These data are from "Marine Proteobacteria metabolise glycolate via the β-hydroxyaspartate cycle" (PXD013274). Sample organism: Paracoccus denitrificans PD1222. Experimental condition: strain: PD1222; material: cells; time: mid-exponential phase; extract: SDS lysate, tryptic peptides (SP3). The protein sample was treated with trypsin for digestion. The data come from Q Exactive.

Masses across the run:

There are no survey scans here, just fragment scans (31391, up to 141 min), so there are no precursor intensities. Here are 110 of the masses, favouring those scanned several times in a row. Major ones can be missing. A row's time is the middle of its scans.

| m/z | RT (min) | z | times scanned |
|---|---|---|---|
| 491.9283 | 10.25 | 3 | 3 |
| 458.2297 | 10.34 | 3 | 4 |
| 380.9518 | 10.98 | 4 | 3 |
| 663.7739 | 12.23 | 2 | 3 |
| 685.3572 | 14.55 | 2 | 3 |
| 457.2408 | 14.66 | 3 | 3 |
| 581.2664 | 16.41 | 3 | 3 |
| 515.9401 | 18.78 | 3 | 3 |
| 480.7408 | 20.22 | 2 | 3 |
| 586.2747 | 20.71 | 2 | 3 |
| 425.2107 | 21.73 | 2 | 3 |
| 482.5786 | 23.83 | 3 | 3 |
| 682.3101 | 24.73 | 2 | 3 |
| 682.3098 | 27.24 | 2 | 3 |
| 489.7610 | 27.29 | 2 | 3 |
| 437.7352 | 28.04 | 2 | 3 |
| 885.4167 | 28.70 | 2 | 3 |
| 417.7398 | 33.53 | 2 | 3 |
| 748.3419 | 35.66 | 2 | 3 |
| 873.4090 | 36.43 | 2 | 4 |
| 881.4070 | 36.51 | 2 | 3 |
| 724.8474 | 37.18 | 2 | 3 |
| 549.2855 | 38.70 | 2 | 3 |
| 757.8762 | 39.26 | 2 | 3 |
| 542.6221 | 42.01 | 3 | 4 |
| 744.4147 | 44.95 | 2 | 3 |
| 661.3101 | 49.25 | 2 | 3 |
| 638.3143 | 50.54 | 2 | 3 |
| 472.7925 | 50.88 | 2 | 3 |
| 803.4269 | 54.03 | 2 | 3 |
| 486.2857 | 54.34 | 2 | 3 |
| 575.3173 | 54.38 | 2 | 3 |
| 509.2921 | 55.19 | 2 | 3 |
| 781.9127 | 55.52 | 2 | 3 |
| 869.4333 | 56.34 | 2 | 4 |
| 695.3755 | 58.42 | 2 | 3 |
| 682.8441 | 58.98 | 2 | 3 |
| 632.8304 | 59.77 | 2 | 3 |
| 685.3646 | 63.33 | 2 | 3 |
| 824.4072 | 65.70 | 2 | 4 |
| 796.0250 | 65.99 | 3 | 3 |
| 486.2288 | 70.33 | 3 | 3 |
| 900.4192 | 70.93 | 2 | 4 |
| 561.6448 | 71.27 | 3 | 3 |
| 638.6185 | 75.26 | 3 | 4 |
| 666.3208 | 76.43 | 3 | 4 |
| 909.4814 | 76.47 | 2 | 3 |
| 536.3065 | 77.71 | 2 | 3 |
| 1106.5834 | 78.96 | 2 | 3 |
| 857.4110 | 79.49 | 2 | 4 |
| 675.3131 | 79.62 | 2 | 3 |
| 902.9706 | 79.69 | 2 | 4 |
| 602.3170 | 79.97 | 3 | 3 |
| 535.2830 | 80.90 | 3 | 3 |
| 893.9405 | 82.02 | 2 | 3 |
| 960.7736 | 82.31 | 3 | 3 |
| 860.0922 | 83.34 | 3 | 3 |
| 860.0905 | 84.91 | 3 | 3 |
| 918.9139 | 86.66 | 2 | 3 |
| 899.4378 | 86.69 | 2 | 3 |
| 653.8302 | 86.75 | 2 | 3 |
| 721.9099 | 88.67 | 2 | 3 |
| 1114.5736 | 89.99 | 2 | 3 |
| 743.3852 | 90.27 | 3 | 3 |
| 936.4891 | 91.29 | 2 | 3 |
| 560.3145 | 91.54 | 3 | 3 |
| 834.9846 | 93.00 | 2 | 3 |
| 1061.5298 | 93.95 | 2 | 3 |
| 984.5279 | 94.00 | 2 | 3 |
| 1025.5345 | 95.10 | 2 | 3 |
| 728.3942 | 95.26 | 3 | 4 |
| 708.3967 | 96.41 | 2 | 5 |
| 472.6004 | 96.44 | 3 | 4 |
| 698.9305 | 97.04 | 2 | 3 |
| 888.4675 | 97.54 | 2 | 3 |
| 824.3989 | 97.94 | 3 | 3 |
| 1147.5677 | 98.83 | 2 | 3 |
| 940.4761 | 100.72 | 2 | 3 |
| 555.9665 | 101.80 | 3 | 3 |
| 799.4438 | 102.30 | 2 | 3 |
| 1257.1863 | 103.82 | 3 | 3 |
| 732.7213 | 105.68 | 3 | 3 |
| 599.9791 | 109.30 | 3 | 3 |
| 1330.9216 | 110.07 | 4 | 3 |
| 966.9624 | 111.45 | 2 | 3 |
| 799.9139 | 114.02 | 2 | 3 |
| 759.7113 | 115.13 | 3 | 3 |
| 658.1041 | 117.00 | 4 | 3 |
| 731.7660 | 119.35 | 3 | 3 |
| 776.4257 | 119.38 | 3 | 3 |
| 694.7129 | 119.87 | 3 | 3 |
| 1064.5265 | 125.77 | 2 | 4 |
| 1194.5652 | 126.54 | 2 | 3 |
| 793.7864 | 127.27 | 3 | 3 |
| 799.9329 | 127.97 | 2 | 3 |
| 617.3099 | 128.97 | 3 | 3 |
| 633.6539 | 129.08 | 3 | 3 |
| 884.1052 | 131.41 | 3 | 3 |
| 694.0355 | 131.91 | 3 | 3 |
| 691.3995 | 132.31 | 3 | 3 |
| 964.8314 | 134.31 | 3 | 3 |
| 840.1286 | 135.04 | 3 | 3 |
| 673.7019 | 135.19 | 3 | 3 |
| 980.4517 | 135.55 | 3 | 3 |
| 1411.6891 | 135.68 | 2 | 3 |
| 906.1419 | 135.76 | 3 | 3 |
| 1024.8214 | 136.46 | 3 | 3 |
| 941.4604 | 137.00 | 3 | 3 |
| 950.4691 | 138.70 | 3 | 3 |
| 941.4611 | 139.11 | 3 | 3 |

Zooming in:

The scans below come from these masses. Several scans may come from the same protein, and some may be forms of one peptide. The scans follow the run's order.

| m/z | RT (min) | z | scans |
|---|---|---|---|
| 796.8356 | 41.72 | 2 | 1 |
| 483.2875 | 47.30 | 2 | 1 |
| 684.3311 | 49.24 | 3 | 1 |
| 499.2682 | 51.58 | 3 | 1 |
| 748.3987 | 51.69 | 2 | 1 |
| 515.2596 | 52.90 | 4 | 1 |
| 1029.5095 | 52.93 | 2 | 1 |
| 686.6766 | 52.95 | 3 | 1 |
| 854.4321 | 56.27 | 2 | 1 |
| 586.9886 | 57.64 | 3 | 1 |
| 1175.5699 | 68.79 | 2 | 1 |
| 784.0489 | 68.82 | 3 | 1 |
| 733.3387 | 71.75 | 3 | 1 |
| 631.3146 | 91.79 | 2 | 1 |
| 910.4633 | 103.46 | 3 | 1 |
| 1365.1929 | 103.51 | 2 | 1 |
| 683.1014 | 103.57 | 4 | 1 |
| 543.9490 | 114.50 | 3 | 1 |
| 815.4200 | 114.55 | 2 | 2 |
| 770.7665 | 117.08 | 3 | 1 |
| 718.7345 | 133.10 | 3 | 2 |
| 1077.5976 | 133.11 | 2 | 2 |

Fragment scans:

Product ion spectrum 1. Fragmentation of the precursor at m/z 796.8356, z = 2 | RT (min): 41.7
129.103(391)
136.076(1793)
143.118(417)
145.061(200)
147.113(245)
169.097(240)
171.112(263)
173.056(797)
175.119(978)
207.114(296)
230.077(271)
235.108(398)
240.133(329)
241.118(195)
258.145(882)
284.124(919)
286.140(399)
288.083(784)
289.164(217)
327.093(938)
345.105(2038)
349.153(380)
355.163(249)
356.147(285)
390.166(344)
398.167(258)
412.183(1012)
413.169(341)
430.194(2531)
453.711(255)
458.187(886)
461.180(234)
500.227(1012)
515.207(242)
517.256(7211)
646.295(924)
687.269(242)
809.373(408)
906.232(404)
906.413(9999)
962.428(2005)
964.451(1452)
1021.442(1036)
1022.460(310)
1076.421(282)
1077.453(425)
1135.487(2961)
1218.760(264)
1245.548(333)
Marked peaks: 175.119: y1 +R, 289.164: y2 +N, 517.256: y4 +PM, 646.295: y5 +E, 906.413: y7 +PY, 453.711: y7++, 1021.442: y8 +D, 1135.487: y9 +N, 173.056: b2 +GD, 288.083: b3 +D, 345.105: b4 +G, 458.187: b5 +I, 1076.421: b10, 500.227: y4-NH3, 327.093: b4-H2O, 145.061: a2, 430.194: a5, 143.118: internal-GI-CO, 171.112: internal-GI, 230.077: internal-ND, 286.140: internal-DGI, 390.166: internal-PYE, 136.076: immonium Y
Sequence: GDDGINDPYEPMNR [0.99]
Source protein: VacJ family lipoprotein (Pden_2035, A1B3N3)

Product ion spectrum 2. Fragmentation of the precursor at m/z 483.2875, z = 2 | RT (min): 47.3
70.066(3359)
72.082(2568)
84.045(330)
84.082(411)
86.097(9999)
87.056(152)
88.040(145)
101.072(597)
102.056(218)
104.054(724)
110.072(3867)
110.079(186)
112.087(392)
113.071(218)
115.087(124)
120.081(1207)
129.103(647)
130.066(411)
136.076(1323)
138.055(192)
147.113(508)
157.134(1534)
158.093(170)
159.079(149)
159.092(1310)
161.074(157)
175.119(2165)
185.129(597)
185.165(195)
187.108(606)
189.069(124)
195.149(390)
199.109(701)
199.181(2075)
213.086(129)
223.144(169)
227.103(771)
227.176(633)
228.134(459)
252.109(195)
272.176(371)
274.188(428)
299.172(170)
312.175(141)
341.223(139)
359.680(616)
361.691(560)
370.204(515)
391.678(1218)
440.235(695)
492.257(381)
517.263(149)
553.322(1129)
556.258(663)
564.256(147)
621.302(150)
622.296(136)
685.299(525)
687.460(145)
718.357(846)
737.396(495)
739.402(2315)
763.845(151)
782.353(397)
Marked peaks: 175.119: y1 +R, 312.175: y2 +H, 440.235: y3 +Q, 553.322: y4 +L, 739.402: y5 +W, 370.204: y5++, 227.176: b2 +LI, 158.093: y1-NH3, 361.691: y5-NH3++, 199.181: a2, 84.045: immonium Q-NH3, 86.097: immonium L/I, 101.072: immonium Q, 110.072: immonium H, 112.087: immonium R-NH3, 159.092: immonium W
Sequence: LIWLQHR [0.99]
Source protein: VacJ family lipoprotein (Pden_2035, A1B3N3)

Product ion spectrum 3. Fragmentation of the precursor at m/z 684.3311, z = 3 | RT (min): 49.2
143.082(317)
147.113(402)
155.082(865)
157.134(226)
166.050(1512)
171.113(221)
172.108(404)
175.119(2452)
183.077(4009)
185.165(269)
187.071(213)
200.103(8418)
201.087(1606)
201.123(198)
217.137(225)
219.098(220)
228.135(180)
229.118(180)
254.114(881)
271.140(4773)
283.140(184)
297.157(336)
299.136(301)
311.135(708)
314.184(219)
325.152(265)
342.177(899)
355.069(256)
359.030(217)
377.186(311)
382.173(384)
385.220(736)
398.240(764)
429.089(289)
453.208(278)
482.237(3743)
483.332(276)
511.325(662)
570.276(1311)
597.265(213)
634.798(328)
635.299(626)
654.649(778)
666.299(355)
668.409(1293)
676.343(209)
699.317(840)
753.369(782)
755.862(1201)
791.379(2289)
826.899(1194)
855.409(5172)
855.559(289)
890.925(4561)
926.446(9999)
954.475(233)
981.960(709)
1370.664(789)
Marked peaks: 175.119: y1 +R, 482.237: y4 +YGS, 597.265: y5 +D, 299.136: y5++, 753.369: y6 +R, 377.186: y6++, 570.276: y10++, 634.798: y11++ +E, 699.317: y12++ +E, 755.862: y13++ +I, 791.379: y14++ +A, 826.899: y15++ +A, 855.409: y16++ +G, 890.925: y17++ +A, 926.446: y18++ +A, 200.103: b2 +AQ, 271.140: b3 +A, 342.177: b4 +A, 981.960: y19-NH3++, 183.077: b2-NH3, 254.114: b3-NH3, 325.152: b4-NH3, 382.173: b5-NH3, 453.208: b6-NH3, 172.108: a2, 314.184: a4, 143.082: internal-AA, 171.113: internal-GL, 187.071: internal-EG
Sequence: AQAAGAAIEEGLTDRDYGSR [0.99]
Source protein: Glyoxalase/bleomycin resistance protein/dioxygenase (Pden_3347, A1B7C6)

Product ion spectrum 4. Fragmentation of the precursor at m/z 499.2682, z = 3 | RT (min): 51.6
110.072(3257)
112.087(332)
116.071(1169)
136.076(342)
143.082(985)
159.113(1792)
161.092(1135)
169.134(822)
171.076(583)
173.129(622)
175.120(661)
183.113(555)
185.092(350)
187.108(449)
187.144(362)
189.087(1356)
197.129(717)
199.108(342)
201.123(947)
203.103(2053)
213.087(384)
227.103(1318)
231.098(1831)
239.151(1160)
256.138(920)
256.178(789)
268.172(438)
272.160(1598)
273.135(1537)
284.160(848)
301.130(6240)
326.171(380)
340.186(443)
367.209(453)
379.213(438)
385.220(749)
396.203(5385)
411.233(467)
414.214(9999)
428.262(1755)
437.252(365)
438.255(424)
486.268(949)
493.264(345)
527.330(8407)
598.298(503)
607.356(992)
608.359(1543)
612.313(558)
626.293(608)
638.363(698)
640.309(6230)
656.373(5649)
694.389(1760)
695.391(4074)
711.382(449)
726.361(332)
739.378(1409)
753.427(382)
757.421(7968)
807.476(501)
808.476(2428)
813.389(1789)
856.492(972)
Marked peaks: 272.160: y3 +PVG, 428.262: y4 +R, 527.330: y5 +V, 656.373: y6 +E, 757.421: y7 +T, 379.213: y7++, 856.492: y8 +V, 301.130: b2 +HY, 414.214: b3 +I, 256.138: b4++ +P, 640.309: b5 +E, 739.378: b6 +V, 411.233: y4-NH3, 638.363: y6-H2O, 396.203: b3-H2O, 273.135: a2, 612.313: a5, 711.382: a6, 169.134: internal-PV-CO, 173.129: internal-VT-CO, 183.113: internal-VT-H2O, 197.129: internal-PV, 199.108: internal-PE-CO, 201.123: internal-VT, 203.103: internal-TE-CO, 213.087: internal-TE-H2O, 227.103: internal-PE, 231.098: internal-TE, 256.178: internal-VR, 326.171: internal-PEV, 340.186: internal-IPE, 367.209: internal-EVR-H2O, 385.220: internal-EVR, 486.268: internal-TEVR, 110.072: immonium H, 112.087: immonium R-NH3, 136.076: immonium Y
Sequence: HYIPEVTEVRPVG [0.99]
Source protein: Nitrogen-fixing NifU domain protein (Pden_0531, A1AZE9)

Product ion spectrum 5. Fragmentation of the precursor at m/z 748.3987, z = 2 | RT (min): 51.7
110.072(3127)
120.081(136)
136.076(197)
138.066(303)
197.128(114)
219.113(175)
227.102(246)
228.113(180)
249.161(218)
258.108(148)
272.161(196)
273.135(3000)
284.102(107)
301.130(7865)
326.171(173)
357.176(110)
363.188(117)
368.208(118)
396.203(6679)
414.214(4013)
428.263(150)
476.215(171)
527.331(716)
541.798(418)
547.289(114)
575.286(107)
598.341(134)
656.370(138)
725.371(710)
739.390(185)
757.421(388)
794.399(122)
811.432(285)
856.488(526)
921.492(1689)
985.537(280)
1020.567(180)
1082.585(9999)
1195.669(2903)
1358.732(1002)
Same neutral mass as scan 4, in a different charge state and at about the same time. Recurring here: that scan's b2, b3, y3, y4, y5, y6, y7 and y8.
Marked peaks: 272.161: y3 +PVG, 428.263: y4 +R, 527.331: y5 +V, 656.370: y6 +E, 757.421: y7 +T, 856.488: y8 +V, 985.537: y9 +E, 1082.585: y10 +P, 541.798: y10++, 1195.669: y11 +I, 598.341: y11++, 1358.732: y12 +Y, 301.130: b2 +HY, 414.214: b3 +I, 396.203: b3-H2O, 273.135: a2, 197.128: internal-PV, 227.102: internal-PE, 326.171: internal-PEV, 110.072: immonium H, 136.076: immonium Y
Sequence: HYIPEVTEVRPVG [0.99]
Source protein: Nitrogen-fixing NifU domain protein (Pden_0531, A1AZE9)
Further peaks fit a co-eluting peptide: FAAGEVPVPGPQNGR (2+, m/z 748.38): 219.113: b2, 476.215: b5, 575.286: b6, 725.371: y7, 921.492: y9

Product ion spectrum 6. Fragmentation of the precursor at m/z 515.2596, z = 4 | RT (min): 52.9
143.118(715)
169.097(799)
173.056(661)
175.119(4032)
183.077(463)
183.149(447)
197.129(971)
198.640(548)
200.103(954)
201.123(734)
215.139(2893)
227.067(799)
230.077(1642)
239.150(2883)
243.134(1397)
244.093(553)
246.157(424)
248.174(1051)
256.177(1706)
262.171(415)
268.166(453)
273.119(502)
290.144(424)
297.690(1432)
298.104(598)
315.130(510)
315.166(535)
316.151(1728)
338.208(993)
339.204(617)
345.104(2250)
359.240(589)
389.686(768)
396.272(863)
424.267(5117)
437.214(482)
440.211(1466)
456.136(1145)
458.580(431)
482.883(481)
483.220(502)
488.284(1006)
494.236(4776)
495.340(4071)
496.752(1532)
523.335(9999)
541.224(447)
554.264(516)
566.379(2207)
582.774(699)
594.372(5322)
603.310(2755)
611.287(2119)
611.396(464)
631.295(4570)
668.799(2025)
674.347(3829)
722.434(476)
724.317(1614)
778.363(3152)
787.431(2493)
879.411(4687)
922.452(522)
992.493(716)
Marked peaks: 175.119: y1 +R, 290.144: y2 +D, 437.214: y3 +F, 494.236: y4 +G, 631.295: y5 +H, 316.151: y5++, 778.363: y6 +F, 389.686: y6++, 879.411: y7 +T, 440.211: y7++, 992.493: y8 +I, 496.752: y8++, 554.264: y9++ +D, 582.774: y10++ +G, 611.287: y11++ +G, 668.799: y12++ +D, 256.177: b2 +VR, 424.267: b4 +PA, 523.335: b5 +V, 262.171: b5++, 594.372: b6 +A, 297.690: b6++, 722.434: b7 +Q, 273.119: y2-NH3, 724.317: y13-NH3++, 239.150: b2-NH3, 396.272: a4, 495.340: a5, 566.379: a6, 169.097: internal-PA, 173.056: internal-DG, 197.129: internal-IT-H2O, 200.103: internal-AQ, 215.139: internal-IT, 230.077: internal-DGG, 244.093: internal-QD, 268.166: internal-PAV, 315.130: internal-AQD, 339.204: internal-PAVA, 345.104: internal-DGGD
Sequence: VRPAVAQDGGDITFHGFDR [0.99]
Source protein: Nitrogen-fixing NifU domain protein (Pden_0531, A1AZE9)
Further peaks fit a co-eluting peptide: ELLADEIAR (2+, m/z 515.28): 243.134: b2, 246.157: y2, 359.240: y3, 488.284: y4, 603.310: y5, 674.347: y6, 787.431: y7

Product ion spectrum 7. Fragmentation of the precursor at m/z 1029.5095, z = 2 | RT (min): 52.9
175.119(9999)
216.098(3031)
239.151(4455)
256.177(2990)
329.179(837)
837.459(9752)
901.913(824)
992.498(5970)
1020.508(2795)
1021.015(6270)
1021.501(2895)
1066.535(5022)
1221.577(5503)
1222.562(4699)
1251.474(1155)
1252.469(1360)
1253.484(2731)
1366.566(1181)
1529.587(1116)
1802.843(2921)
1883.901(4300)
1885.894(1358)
Same neutral mass as scan 6, in a different charge state and at about the same time. Shared peaks include scan 6's b2, y1 and y8.
Marked peaks: 175.119: y1 +R, 992.498: y8, 1221.577: y11 +GGD, 1802.843: y17, 901.913: y17++, 256.177: b2 +VR, 837.459: b8, 1066.535: b11 +GGD, 1883.901: b18, 239.151: b2-NH3, 1020.508: precursor-H2O++, 1021.015: precursor-NH3++
Sequence: VRPAVAQDGGDITFHGFDR [0.60]; something unlisted [0.40]
Source protein: Nitrogen-fixing NifU domain protein (Pden_0531, A1AZE9), if the peptide is right

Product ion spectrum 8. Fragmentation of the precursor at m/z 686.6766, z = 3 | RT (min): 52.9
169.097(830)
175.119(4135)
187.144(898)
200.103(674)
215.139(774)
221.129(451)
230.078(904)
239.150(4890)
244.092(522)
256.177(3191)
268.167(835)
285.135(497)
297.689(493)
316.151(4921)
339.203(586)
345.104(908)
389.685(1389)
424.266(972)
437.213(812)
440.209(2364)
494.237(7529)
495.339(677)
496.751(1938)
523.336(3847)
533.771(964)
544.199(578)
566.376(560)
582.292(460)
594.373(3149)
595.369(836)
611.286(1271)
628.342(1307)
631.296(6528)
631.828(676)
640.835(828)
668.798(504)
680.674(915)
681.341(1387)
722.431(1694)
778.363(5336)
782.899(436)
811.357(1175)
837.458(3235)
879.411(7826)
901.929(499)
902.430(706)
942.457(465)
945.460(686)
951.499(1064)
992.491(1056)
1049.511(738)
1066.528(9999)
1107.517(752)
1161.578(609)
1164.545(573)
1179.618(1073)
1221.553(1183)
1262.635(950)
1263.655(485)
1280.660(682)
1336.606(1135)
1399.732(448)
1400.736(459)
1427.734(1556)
Same neutral mass as scan 6, at another charge and at about the same time. Shared peaks include that scan's y6, y6++, y7, y7++, y8, y8++, y11++ and y12++.
Marked peaks: 175.119: y1 +R, 437.213: y3 +FD, 494.237: y4 +G, 631.296: y5 +H, 316.151: y5++, 778.363: y6 +F, 389.685: y6++, 879.411: y7 +T, 440.209: y7++, 992.491: y8 +I, 496.751: y8++, 1107.517: y9 +D, 1164.545: y10 +G, 611.286: y11++ +G, 668.798: y12++ +D, 901.929: y17++, 256.177: b2 +VR, 424.266: b4 +PA, 523.336: b5 +V, 594.373: b6 +A, 297.689: b6++, 722.431: b7 +Q, 837.458: b8 +D, 951.499: b10 +GG, 1066.528: b11 +D, 533.771: b11++, 1179.618: b12 +I, 1280.660: b13 +T, 640.835: b13++, 1427.734: b14 +F, 782.899: b15++ +H, 942.457: b18++ +GFD, 239.150: b2-NH3, 1049.511: b11-NH3, 631.828: b13-H2O++, 495.339: a5, 566.376: a6, 1399.732: a14, 680.674: precursor-H2O+++, 169.097: internal-PA, 187.144: internal-IT-CO, 200.103: internal-AQ, 215.139: internal-IT, 230.078: internal-DGG, 244.092: internal-QD, 268.167: internal-PAV, 285.135: internal-FH, 339.203: internal-PAVA, 345.104: internal-DGGD, 582.292: internal-PAVAQD, 902.430: y17++ M+1, 1400.736: a14 M+1
Sequence: VRPAVAQDGGDITFHGFDR [0.99]
Source protein: Nitrogen-fixing NifU domain protein (Pden_0531, A1AZE9)

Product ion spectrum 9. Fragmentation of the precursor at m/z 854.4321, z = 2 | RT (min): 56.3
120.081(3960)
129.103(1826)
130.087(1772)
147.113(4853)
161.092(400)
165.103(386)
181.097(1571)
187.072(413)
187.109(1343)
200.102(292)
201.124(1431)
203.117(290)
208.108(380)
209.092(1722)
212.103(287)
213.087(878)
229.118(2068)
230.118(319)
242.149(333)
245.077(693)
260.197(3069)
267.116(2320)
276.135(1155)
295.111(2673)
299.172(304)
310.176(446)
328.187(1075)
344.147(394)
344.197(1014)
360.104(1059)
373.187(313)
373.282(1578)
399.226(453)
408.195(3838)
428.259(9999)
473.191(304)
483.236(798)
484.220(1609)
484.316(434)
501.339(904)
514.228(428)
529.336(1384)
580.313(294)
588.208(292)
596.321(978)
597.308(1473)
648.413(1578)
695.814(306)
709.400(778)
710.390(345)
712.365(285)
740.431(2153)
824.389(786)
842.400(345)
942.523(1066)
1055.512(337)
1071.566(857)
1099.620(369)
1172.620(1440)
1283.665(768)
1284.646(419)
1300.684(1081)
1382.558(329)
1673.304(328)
Marked peaks: 147.113: y1 +K, 260.197: y2 +L, 529.336: y5 +PAT, 740.431: y7 +PN, 942.523: y9 +TT, 1071.566: y10 +E, 1172.620: y11 +T, 1300.684: y12 +Q, 295.111: b2 +M[Oxidation]F, 408.195: b3 +I, 129.103: y1-H2O, 130.087: y1-NH3, 1283.665: y12-NH3, 344.197: b3-CH4SO, 267.116: a2, 212.103: internal-PN, 242.149: internal-IQ, 120.081: immonium F
Sequence: M[Oxidation]FIQTETTPNPATLK [0.99]
Source protein: Nitrogen-fixing NifU domain protein (Pden_0531, A1AZE9)

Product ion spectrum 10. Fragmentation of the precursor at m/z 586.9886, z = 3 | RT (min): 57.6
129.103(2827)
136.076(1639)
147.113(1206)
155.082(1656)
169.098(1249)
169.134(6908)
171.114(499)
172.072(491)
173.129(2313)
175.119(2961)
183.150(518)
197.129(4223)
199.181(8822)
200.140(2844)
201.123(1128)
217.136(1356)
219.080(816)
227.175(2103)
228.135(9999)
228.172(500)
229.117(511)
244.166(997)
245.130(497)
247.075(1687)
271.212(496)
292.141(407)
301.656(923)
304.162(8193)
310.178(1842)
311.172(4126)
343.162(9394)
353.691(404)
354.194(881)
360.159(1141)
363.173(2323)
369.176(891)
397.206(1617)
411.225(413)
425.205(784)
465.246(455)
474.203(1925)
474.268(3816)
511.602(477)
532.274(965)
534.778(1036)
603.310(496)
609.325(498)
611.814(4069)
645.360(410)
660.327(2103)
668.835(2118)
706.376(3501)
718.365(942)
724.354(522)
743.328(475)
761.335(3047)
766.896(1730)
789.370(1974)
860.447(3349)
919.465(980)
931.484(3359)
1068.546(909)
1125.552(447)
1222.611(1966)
Marked peaks: 175.119: y1 +R, 304.162: y2 +E, 532.274: y4 +LD, 645.360: y5 +I, 860.447: y8 +GGT, 931.484: y9 +A, 1068.546: y10 +H, 534.778: y10++, 1222.611: y12 +PG, 611.814: y12++, 668.835: y13++ +N, 718.365: y14++ +V, 766.896: y15++ +P, 511.602: y15+++, 227.175: b2 +II, 660.327: y13-NH3++, 199.181: a2, 292.141: internal-PGH, 311.172: internal-PVN, 465.246: internal-PVNPG
Sequence: IIPVNPGHAGGTILDER [0.99]
Source protein: CoA-binding domain protein (Pden_3824, A1B8P6)

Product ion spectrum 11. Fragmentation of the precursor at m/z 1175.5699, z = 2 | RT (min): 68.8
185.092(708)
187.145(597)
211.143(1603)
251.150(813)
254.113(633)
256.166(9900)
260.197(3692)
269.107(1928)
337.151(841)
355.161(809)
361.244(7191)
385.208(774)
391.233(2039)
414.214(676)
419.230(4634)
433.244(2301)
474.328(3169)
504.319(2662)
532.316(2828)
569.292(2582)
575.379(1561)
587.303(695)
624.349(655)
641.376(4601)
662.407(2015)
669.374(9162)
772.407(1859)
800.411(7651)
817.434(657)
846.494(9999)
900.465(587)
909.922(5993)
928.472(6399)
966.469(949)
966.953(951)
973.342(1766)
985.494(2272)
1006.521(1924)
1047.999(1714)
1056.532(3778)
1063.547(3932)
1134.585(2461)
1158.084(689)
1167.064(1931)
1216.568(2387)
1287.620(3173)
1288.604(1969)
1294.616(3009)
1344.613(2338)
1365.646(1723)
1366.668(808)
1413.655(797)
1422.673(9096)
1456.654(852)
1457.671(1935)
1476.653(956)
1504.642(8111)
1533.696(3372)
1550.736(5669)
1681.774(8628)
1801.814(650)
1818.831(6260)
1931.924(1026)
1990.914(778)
Marked peaks: 260.197: y2 +LK, 361.244: y3 +T, 474.328: y4 +L, 575.379: y5 +T, 662.407: y6 +S, 846.494: y8 +PS, 1006.521: y9 +C[Carbamidomethyl], 1063.547: y10 +G, 1134.585: y11 +A, 1294.616: y12 +C[Carbamidomethyl], 1365.646: y13 +A, 1422.673: y14 +G, 1550.736: y15 +Q, 1681.774: y16 +M, 1818.831: y17 +H, 909.922: y17++, 1931.924: y18 +L, 966.469: y18++, 1047.999: y19++ +Y, 256.166: b3 +GVV, 419.230: b4 +Y, 532.316: b5 +L, 669.374: b6 +H, 800.411: b7 +M, 928.472: b8 +Q, 985.494: b9 +G, 1056.532: b10 +A, 1216.568: b11 +C[Carbamidomethyl], 1344.613: b13 +AG, 1504.642: b14 +C[Carbamidomethyl], 1533.696: y15-NH3, 1801.814: y17-NH3, 391.233: a4, 504.319: a5, 641.376: a6, 1476.653: a14, 1167.064: precursor-NH3++, 185.092: internal-PS, 251.150: internal-LH, 269.107: internal-HM, 414.214: internal-YLH, 587.303: internal-PSSTLT
Sequence: GVVYLHMQGAC[Carbamidomethyl]AGC[Carbamidomethyl]PSSTLTLK [0.99]
Source protein: Nitrogen-fixing NifU domain protein (Pden_0531, A1AZE9)

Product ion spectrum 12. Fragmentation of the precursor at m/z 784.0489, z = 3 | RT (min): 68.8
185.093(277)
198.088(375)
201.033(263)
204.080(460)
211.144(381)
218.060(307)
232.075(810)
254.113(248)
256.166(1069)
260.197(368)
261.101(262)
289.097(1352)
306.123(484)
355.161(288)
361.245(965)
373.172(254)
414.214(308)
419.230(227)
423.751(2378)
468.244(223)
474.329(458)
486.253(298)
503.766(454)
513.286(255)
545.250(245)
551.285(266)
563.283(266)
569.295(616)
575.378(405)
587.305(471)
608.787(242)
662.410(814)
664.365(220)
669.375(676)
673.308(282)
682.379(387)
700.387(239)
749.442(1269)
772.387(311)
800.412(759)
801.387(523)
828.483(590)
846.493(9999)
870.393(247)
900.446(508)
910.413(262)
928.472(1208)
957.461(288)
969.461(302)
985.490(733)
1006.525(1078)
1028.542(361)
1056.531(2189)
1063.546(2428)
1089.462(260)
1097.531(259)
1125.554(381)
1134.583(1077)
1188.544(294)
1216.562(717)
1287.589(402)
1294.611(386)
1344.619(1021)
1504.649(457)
Same neutral mass as scan 11, in a different charge state and at about the same time. The peaks in common include scan 11's y4, y5, y6, y8, y9, y10, y11 and y12.
Marked peaks: 260.197: y2 +LK, 361.245: y3 +T, 474.329: y4 +L, 575.378: y5 +T, 662.410: y6 +S, 749.442: y7 +S, 846.493: y8 +P, 423.751: y8++, 1006.525: y9 +C[Carbamidomethyl], 503.766: y9++, 1063.546: y10 +G, 1134.583: y11 +A, 1294.611: y12 +C[Carbamidomethyl], 1097.531: y20++, 256.166: b3 +GVV, 419.230: b4 +Y, 669.375: b6 +LH, 800.412: b7 +M, 928.472: b8 +Q, 985.490: b9 +G, 1056.531: b10 +A, 1216.562: b11 +C[Carbamidomethyl], 608.787: b11++, 1287.589: b12 +A, 1344.619: b13 +G, 1504.649: b14 +C[Carbamidomethyl], 828.483: y8-H2O, 957.461: y18-H2O++, 1028.542: a10, 185.093: internal-PS, 204.080: internal-AC[Carbamidomethyl]-CO, 218.060: internal-GC[Carbamidomethyl], 232.075: internal-AC[Carbamidomethyl], 289.097: internal-GAC[Carbamidomethyl], 373.172: internal-PSST, 414.214: internal-YLH, 486.253: internal-PSSTL, 513.286: internal-VYLH, 587.305: internal-PSSTLT
Sequence: GVVYLHMQGAC[Carbamidomethyl]AGC[Carbamidomethyl]PSSTLTLK [0.99]
Source protein: Nitrogen-fixing NifU domain protein (Pden_0531, A1AZE9)

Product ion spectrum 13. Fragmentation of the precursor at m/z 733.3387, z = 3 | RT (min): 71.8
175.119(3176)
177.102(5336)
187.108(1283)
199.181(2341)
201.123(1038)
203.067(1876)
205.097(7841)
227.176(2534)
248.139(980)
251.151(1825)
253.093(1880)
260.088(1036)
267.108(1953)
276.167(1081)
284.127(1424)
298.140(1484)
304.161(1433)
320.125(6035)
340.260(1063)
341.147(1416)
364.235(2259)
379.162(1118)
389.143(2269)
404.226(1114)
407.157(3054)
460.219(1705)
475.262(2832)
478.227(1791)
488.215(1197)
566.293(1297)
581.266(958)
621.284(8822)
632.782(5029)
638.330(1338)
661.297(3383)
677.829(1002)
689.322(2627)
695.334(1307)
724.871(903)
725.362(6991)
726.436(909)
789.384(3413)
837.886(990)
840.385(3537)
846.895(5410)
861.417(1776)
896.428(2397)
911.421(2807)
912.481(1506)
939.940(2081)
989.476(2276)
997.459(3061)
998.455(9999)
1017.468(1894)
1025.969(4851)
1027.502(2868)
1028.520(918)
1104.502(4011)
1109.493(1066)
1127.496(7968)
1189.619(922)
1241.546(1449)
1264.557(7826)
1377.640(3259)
Marked peaks: 175.119: y1 +R, 276.167: y2 +T, 404.226: y3 +Q, 475.262: y4 +A, 638.330: y5 +Y, 725.362: y6 +S, 840.385: y7 +D, 911.421: y8 +A, 998.455: y9 +S, 1127.496: y10 +E, 1264.557: y11 +H, 632.782: y11++, 1377.640: y12 +L, 689.322: y12++, 789.384: y14++ +SI, 846.895: y15++ +D, 896.428: y16++ +V, 939.940: y17++ +S, 997.459: y18++ +D, 1025.969: y19++ +G, 205.097: b2 +FG, 320.125: b3 +D, 407.157: b4 +S, 1109.493: y10-H2O, 837.886: y15-H2O++, 389.143: b4-H2O, 488.215: b5-H2O, 177.102: a2, 379.162: a4, 187.108: internal-SV, 199.181: internal-IL-CO, 201.123: internal-SI, 203.067: internal-DS, 227.176: internal-IL, 251.151: internal-LH, 260.088: internal-GDS, 267.108: internal-HE, 364.235: internal-ILH
Sequence: FGDSVDSILHESADSYAQTR [0.99]
Source protein: VacJ family lipoprotein (Pden_2035, A1B3N3)

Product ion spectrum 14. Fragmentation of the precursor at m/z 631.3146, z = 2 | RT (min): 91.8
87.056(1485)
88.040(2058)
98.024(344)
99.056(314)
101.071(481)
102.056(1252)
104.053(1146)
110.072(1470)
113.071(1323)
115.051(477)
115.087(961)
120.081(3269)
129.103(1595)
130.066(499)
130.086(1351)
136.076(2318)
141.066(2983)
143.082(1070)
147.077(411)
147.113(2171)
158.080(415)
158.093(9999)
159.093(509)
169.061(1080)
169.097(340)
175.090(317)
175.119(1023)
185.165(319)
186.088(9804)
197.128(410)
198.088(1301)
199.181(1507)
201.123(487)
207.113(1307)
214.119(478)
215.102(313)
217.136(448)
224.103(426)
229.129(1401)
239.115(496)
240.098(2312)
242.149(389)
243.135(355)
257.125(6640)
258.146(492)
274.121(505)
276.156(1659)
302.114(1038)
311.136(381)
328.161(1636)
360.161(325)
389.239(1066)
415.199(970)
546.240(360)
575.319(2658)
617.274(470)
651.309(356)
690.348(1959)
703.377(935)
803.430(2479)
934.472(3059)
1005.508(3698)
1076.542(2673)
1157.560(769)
Marked peaks: 147.113: y1 +K, 276.156: y2 +E, 389.239: y3 +L, 575.319: y4 +W, 690.348: y5 +D, 803.430: y6 +I, 934.472: y7 +M, 1005.508: y8 +A, 1076.542: y9 +A, 186.088: b2 +NA, 257.125: b3 +A, 328.161: b4 +A, 129.103: y1-H2O, 130.086: y1-NH3, 258.146: y2-H2O, 169.061: b2-NH3, 239.115: b3-H2O, 240.098: b3-NH3, 311.136: b4-NH3, 87.056: a1, 158.093: a2, 229.129: a3, 115.087: internal-AA-CO, 143.082: internal-AA, 214.119: internal-AAA, 243.135: internal-LE, 274.121: internal-AAM, 302.114: internal-DW, 360.161: internal-MID, 415.199: internal-IDW, 546.240: internal-MIDW, 88.040: immonium D, 102.056: immonium E, 104.053: immonium M, 159.093: immonium W
Sequence: NAAAMIDWLEK [0.99]
Source protein: Glyoxalase/bleomycin resistance protein/dioxygenase (Pden_3347, A1B7C6)

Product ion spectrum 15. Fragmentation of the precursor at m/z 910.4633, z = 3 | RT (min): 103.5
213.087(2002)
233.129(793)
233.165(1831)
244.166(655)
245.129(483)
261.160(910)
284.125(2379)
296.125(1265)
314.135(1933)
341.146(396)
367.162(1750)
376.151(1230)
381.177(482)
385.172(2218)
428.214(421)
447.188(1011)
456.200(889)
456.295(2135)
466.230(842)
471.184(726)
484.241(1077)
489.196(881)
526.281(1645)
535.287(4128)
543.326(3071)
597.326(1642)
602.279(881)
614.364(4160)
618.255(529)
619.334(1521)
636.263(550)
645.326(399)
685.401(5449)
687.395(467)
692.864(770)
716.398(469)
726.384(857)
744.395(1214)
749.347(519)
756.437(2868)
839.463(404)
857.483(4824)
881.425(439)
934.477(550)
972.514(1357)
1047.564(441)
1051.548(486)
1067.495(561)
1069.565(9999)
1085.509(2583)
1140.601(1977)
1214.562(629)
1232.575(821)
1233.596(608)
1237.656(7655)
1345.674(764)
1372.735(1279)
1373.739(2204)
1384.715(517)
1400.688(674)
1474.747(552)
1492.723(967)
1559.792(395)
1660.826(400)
Marked peaks: 456.295: y4, 543.326: y5 +S, 614.364: y6 +A, 685.401: y7 +A, 756.437: y8 +A, 972.514: y10 +DT, 1069.565: y11 +P, 535.287: y11++, 1140.601: y12 +A, 1237.656: y13 +P, 619.334: y13++, 1384.715: y14 +F, 692.864: y14++, 261.160: b2 +FL, 645.326: b6, 744.395: b7 +V, 857.483: b8 +L, 1345.674: b14, 1492.723: b15 +F, 1660.826: b17 +PA, 1051.548: y11-H2O, 526.281: y11-H2O++, 726.384: b7-H2O, 839.463: b8-H2O, 233.165: a2, 716.398: a7, 213.087: internal-PD, 245.129: internal-FP, 284.125: internal-PGE, 296.125: internal-PDT-H2O, 314.135: internal-PDT, 381.177: internal-PAPD, 385.172: internal-PGET, 484.241: internal-PGETV, 597.326: internal-PGETVL
Sequence: FLPGETVLGSGTADFPAPDTAAASPLAR [0.99]
Source protein: Nitrogen-fixing NifU domain protein (Pden_0531, A1AZE9)

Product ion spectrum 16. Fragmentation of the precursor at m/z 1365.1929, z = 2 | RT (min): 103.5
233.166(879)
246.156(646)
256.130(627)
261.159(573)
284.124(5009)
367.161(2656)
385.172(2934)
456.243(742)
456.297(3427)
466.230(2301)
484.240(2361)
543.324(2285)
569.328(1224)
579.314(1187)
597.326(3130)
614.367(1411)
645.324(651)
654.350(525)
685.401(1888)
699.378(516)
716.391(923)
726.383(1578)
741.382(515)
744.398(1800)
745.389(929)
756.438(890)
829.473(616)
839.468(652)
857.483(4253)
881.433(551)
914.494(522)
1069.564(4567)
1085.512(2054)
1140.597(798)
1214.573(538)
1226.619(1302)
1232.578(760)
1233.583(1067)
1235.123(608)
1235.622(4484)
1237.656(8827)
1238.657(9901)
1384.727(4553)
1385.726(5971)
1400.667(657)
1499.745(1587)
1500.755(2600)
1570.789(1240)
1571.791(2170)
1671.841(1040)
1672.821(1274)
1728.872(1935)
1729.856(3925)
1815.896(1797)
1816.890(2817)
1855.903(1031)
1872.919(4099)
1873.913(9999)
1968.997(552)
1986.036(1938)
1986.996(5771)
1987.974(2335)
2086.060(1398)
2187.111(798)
The same neutral mass as scan 15, in a different charge state and at about the same time. Recurring here: that scan's y5, y6, y7, y8, y11, y12, y13 and y14.
Marked peaks: 246.156: y2 +AR, 456.297: y4 +PL, 543.324: y5 +S, 614.367: y6 +A, 685.401: y7 +A, 756.438: y8 +A, 1069.564: y11 +PDT, 1140.597: y12 +A, 1237.656: y13 +P, 1384.727: y14 +F, 1499.745: y15 +D, 1570.789: y16 +A, 1671.841: y17 +T, 1728.872: y18 +G, 1815.896: y19 +S, 1235.123: y26++, 261.159: b2 +FL, 645.324: b6, 744.398: b7 +V, 857.483: b8 +L, 914.494: b9 +G, 1872.919: b19, 597.326: y6-NH3, 741.382: y15-H2O++, 1855.903: y20-NH3, 1968.997: y21-NH3, 1226.619: y26-NH3++, 726.383: b7-H2O, 839.468: b8-H2O, 1571.791: b16-H2O, 233.166: a2, 256.130: internal-ASP, 284.124: internal-PGE, 385.172: internal-PGET, 484.240: internal-PGETV, 1238.657: y13 M+1, 1385.726: y14 M+1, 1500.755: y15 M+1, 1816.890: y19 M+1
Sequence: FLPGETVLGSGTADFPAPDTAAASPLAR [0.99]
Source protein: Nitrogen-fixing NifU domain protein (Pden_0531, A1AZE9)

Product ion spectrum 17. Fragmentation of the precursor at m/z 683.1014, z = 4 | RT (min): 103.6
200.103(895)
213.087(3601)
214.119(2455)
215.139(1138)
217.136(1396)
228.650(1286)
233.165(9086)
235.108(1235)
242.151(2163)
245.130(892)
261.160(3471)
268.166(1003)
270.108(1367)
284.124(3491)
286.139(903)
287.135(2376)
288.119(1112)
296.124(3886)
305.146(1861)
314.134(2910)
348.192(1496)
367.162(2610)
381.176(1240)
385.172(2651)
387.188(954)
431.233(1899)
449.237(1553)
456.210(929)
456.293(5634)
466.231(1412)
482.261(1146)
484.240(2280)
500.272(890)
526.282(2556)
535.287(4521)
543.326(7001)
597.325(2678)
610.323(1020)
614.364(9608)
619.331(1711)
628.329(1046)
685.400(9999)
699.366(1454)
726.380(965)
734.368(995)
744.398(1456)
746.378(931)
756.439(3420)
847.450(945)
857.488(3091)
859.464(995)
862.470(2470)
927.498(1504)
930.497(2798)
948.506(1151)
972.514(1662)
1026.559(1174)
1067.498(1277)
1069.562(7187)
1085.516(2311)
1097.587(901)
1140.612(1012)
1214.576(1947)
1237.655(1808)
Same neutral mass as scan 16, at another charge and at about the same time. Recurring here: scan 16's y4, y5, y6, y7, y8, y11, y12 and y13.
Marked peaks: 456.293: y4, 228.650: y4++, 543.326: y5 +S, 614.364: y6 +A, 685.400: y7 +A, 756.439: y8 +A, 972.514: y10 +DT, 1069.562: y11 +P, 535.287: y11++, 1140.612: y12 +A, 1237.655: y13 +P, 619.331: y13++, 261.160: b2 +FL, 744.398: b7, 526.282: y11-H2O++, 610.323: y13-H2O++, 726.380: b7-H2O, 233.165: a2, 213.087: internal-PD, 214.119: internal-AAA, 245.130: internal-FP, 268.166: internal-LPG, 270.108: internal-GET-H2O, 284.124: internal-PGE, 288.119: internal-GET, 296.124: internal-PDT-H2O, 314.134: internal-PDT, 381.176: internal-PAPD, 385.172: internal-PGET, 387.188: internal-GETV, 456.210: internal-PDTAA, 484.240: internal-PGETV, 597.325: internal-PGETVL
Sequence: FLPGETVLGSGTADFPAPDTAAASPLAR [0.90]
Source protein: Nitrogen-fixing NifU domain protein (Pden_0531, A1AZE9)

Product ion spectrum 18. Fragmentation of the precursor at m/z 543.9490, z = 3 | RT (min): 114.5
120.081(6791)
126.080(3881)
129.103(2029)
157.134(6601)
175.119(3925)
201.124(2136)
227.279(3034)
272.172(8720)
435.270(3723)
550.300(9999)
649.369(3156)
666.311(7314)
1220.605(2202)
Marked peaks: 175.119: y1 +R, 435.270: y3 +IF, 550.300: y4 +D, 649.369: y5 +V, 666.311: y12-NH3++, 157.134: a2, 120.081: immonium F
Sequence: ALPPDAAVDMVDIFR [0.90]
Source protein: CoA-binding domain protein (Pden_3824, A1B8P6)

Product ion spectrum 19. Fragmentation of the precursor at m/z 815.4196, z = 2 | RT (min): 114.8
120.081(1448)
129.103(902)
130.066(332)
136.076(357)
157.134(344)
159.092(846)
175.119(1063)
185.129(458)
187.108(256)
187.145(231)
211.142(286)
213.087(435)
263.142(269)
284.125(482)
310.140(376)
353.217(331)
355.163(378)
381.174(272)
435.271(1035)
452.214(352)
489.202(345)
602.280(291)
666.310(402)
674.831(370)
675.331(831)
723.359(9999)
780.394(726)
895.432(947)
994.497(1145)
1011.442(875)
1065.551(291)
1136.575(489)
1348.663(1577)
Marked peaks: 175.119: y1 +R, 435.271: y3 +IF, 895.432: y7, 994.497: y8 +V, 1065.551: y9 +A, 1136.575: y10 +A, 1348.663: y12 +PD, 674.831: y12++, 723.359: y13++ +P, 185.129: b2 +AL, 666.310: y12-NH3++, 157.134: a2, 211.142: internal-LP, 213.087: internal-PD, 284.125: internal-PDA, 310.140: internal-PPD, 355.163: internal-PDAA, 381.174: internal-PPDA, 452.214: internal-PPDAA, 120.081: immonium F
Sequence: ALPPDAAVDMVDIFR [0.99]
Source protein: CoA-binding domain protein (Pden_3824, A1B8P6)

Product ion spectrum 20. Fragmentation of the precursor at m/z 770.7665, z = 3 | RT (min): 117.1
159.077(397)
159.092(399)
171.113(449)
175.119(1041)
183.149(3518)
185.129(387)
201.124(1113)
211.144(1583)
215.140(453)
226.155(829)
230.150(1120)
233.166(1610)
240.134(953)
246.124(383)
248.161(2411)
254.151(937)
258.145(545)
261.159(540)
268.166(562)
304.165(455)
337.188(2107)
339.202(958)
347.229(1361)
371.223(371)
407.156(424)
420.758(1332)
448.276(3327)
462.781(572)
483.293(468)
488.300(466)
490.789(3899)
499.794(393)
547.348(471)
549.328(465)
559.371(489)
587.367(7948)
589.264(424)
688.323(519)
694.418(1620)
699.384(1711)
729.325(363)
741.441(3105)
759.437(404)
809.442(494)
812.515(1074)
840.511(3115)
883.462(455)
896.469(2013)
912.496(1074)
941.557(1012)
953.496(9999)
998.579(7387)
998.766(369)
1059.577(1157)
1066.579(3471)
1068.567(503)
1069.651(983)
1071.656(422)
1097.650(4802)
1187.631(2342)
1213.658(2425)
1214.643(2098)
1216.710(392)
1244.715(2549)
Marked peaks: 248.161: y2 +TK, 347.229: y3 +V, 448.276: y4 +T, 547.348: y5 +V, 694.418: y6 +F, 809.442: y7 +D, 896.469: y8 +S, 953.496: y9 +G, 1066.579: y10 +L, 1213.658: y11 +F, 488.300: b4, 587.367: b5 +V, 741.441: b7 +PG, 371.223: b7++, 840.511: b8 +V, 420.758: b8++, 941.557: b9 +T, 998.579: b10 +G, 499.794: b10++, 1097.650: b11 +V, 549.328: b11++, 1244.715: b12 +F, 230.150: y2-H2O, 490.789: b10-H2O++, 559.371: a5, 812.515: a8, 1069.651: a11, 159.077: internal-TG, 171.113: internal-AV, 201.124: internal-VT, 233.166: internal-IF-CO, 240.134: internal-GVT-H2O, 254.151: internal-VPG, 258.145: internal-GVT, 261.159: internal-IF, 268.166: internal-AVP, 304.165: internal-GVF, 407.156: internal-GSDF
Sequence: RIFAVPGVTGVFLGSDFVTVTK [0.99]
Source protein: Nitrogen-fixing NifU domain protein (Pden_0531, A1AZE9)

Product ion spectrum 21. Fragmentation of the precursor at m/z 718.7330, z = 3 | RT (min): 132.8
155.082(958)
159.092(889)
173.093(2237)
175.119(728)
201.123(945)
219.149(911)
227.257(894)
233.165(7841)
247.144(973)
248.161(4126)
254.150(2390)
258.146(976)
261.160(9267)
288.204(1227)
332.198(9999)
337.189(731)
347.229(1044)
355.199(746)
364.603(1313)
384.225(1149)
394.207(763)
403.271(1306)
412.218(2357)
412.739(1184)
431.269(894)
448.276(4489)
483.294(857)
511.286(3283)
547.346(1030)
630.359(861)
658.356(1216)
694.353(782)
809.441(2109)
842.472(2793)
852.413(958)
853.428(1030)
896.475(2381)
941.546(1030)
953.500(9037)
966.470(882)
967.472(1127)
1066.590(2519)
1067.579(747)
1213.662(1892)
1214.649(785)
Compared with scan 20, the neutral mass is about 156.10 Da lighter. The peaks in common include that scan's y3, y4, y5, y7, y8, y9, y10 and y11. Shifted by that mass: that scan's b4 to 332.198 (b3 here), b5 to 431.269 (b4 here), b10 to 842.472 (b9 here), b11 to 941.546 (b10 here).
Marked peaks: 248.161: y2 +TK, 347.229: y3 +V, 448.276: y4 +T, 547.346: y5 +V, 809.441: y7 +DF, 896.475: y8 +S, 953.500: y9 +G, 1066.590: y10 +L, 1213.662: y11 +F, 261.160: b2 +IF, 332.198: b3 +A, 431.269: b4 +V, 842.472: b9, 941.546: b10 +V, 233.165: a2, 403.271: a4, 155.082: internal-PG, 201.123: internal-VT, 219.149: internal-VF-CO, 247.144: internal-VF, 254.150: internal-VPG, 258.146: internal-GVT, 355.199: internal-PGVT, 412.218: internal-PGVTG, 511.286: internal-PGVTGV
Sequence: IFAVPGVTGVFLGSDFVTVTK [0.99]
Source protein: Nitrogen-fixing NifU domain protein (Pden_0531, A1AZE9)

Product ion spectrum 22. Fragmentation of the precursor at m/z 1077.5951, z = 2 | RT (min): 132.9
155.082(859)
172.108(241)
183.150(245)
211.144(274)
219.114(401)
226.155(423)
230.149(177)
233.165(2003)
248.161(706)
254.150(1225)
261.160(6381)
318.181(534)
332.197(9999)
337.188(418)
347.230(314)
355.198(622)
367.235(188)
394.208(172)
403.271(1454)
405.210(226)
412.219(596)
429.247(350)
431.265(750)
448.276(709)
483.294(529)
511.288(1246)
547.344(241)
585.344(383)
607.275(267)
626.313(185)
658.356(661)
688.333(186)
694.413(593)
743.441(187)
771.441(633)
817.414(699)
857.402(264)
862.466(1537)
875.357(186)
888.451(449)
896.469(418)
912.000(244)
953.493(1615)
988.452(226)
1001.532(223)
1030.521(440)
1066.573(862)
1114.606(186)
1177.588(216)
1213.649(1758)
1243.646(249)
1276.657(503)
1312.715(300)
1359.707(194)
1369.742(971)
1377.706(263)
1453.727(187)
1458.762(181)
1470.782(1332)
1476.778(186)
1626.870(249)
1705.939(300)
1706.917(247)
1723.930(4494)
The same neutral mass as scan 21, at another charge and at about the same time. The peaks in common include scan 21's y2, y3, y4, y5, y8, y9, y10 and y11.
Marked peaks: 248.161: y2 +TK, 347.230: y3 +V, 448.276: y4 +T, 547.344: y5 +V, 694.413: y6 +F, 896.469: y8 +SD, 953.493: y9 +G, 1066.573: y10 +L, 1213.649: y11 +F, 1312.715: y12 +V, 1369.742: y13 +G, 1470.782: y14 +T, 1626.870: y16 +GV, 1723.930: y17 +P, 862.466: y17++, 912.000: y18++ +V, 261.160: b2 +IF, 332.197: b3 +A, 431.265: b4 +V, 585.344: b6 +PG, 1706.917: b17, 230.149: y2-H2O, 233.165: a2, 403.271: a4, 155.082: internal-PG, 219.114: internal-FA, 254.150: internal-VPG, 318.181: internal-FAV, 355.198: internal-PGVT, 405.210: internal-TGVF, 412.219: internal-PGVTG, 511.288: internal-PGVTGV
Sequence: IFAVPGVTGVFLGSDFVTVTK [0.99]
Source protein: Nitrogen-fixing NifU domain protein (Pden_0531, A1AZE9)

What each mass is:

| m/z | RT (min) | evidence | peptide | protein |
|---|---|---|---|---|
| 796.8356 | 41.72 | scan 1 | GDDGINDPYEPMNR | VacJ family lipoprotein (A1B3N3) |
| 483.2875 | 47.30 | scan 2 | LIWLQHR | VacJ family lipoprotein (A1B3N3) |
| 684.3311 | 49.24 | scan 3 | AQAAGAAIEEGLTDRDYGSR | Glyoxalase/bleomycin resistance protein/dioxygenase (A1B7C6) |
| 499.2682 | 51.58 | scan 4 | HYIPEVTEVRPVG | Nitrogen-fixing NifU domain protein (A1AZE9) |
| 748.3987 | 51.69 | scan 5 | HYIPEVTEVRPVG | Nitrogen-fixing NifU domain protein (A1AZE9) |
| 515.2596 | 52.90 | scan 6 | VRPAVAQDGGDITFHGFDR | Nitrogen-fixing NifU domain protein (A1AZE9) |
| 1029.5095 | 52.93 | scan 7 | VRPAVAQDGGDITFHGFDR (uncertain) | Nitrogen-fixing NifU domain protein (A1AZE9), if the peptide is right |
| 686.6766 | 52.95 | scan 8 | VRPAVAQDGGDITFHGFDR | Nitrogen-fixing NifU domain protein (A1AZE9) |
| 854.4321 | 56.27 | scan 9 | M[Oxidation]FIQTETTPNPATLK | Nitrogen-fixing NifU domain protein (A1AZE9) |
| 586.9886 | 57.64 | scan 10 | IIPVNPGHAGGTILDER | CoA-binding domain protein (A1B8P6) |
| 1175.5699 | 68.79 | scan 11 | GVVYLHMQGAC[Carbamidomethyl]AGC[Carbamidomethyl]PSSTLTLK | Nitrogen-fixing NifU domain protein (A1AZE9) |
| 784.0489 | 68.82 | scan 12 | GVVYLHMQGAC[Carbamidomethyl]AGC[Carbamidomethyl]PSSTLTLK | Nitrogen-fixing NifU domain protein (A1AZE9) |
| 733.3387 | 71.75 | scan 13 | FGDSVDSILHESADSYAQTR | VacJ family lipoprotein (A1B3N3) |
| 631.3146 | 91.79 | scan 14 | NAAAMIDWLEK | Glyoxalase/bleomycin resistance protein/dioxygenase (A1B7C6) |
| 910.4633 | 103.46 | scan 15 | FLPGETVLGSGTADFPAPDTAAASPLAR | Nitrogen-fixing NifU domain protein (A1AZE9) |
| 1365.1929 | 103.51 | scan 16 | FLPGETVLGSGTADFPAPDTAAASPLAR | Nitrogen-fixing NifU domain protein (A1AZE9) |
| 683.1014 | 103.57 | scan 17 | FLPGETVLGSGTADFPAPDTAAASPLAR | Nitrogen-fixing NifU domain protein (A1AZE9) |
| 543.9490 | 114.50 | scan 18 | ALPPDAAVDMVDIFR | CoA-binding domain protein (A1B8P6) |
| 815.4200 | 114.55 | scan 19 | ALPPDAAVDMVDIFR | CoA-binding domain protein (A1B8P6) |
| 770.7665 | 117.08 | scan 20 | RIFAVPGVTGVFLGSDFVTVTK | Nitrogen-fixing NifU domain protein (A1AZE9) |
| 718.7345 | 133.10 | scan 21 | IFAVPGVTGVFLGSDFVTVTK | Nitrogen-fixing NifU domain protein (A1AZE9) |
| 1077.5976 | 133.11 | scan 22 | IFAVPGVTGVFLGSDFVTVTK | Nitrogen-fixing NifU domain protein (A1AZE9) |

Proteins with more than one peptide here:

- Scans 1, 2 and 13: 3 peptides of VacJ family lipoprotein (Pden_2035, A1B3N3). These scans cover residues 24-37 and 199-225 of its 241 residues.
- Scans 3 and 14: 2 peptides of Glyoxalase/bleomycin resistance protein/dioxygenase (Pden_3347, A1B7C6). These scans cover residues 15-25 and 92-111 of its 136 residues.
- Scans 4, 5, 6, 8, 9, 11, 12, 15, 16, 17, 20, 21 and 22: 7 peptides of Nitrogen-fixing NifU domain protein (Pden_0531, A1AZE9). These scans cover residues 1-65, 123-163 and 172-184 of its 184 residues. Scan 7 may belong here too.
- Scans 10, 18 and 19: 2 peptides of CoA-binding domain protein (Pden_3824, A1B8P6). These scans cover residues 55-71 and 78-92 of its 150 residues.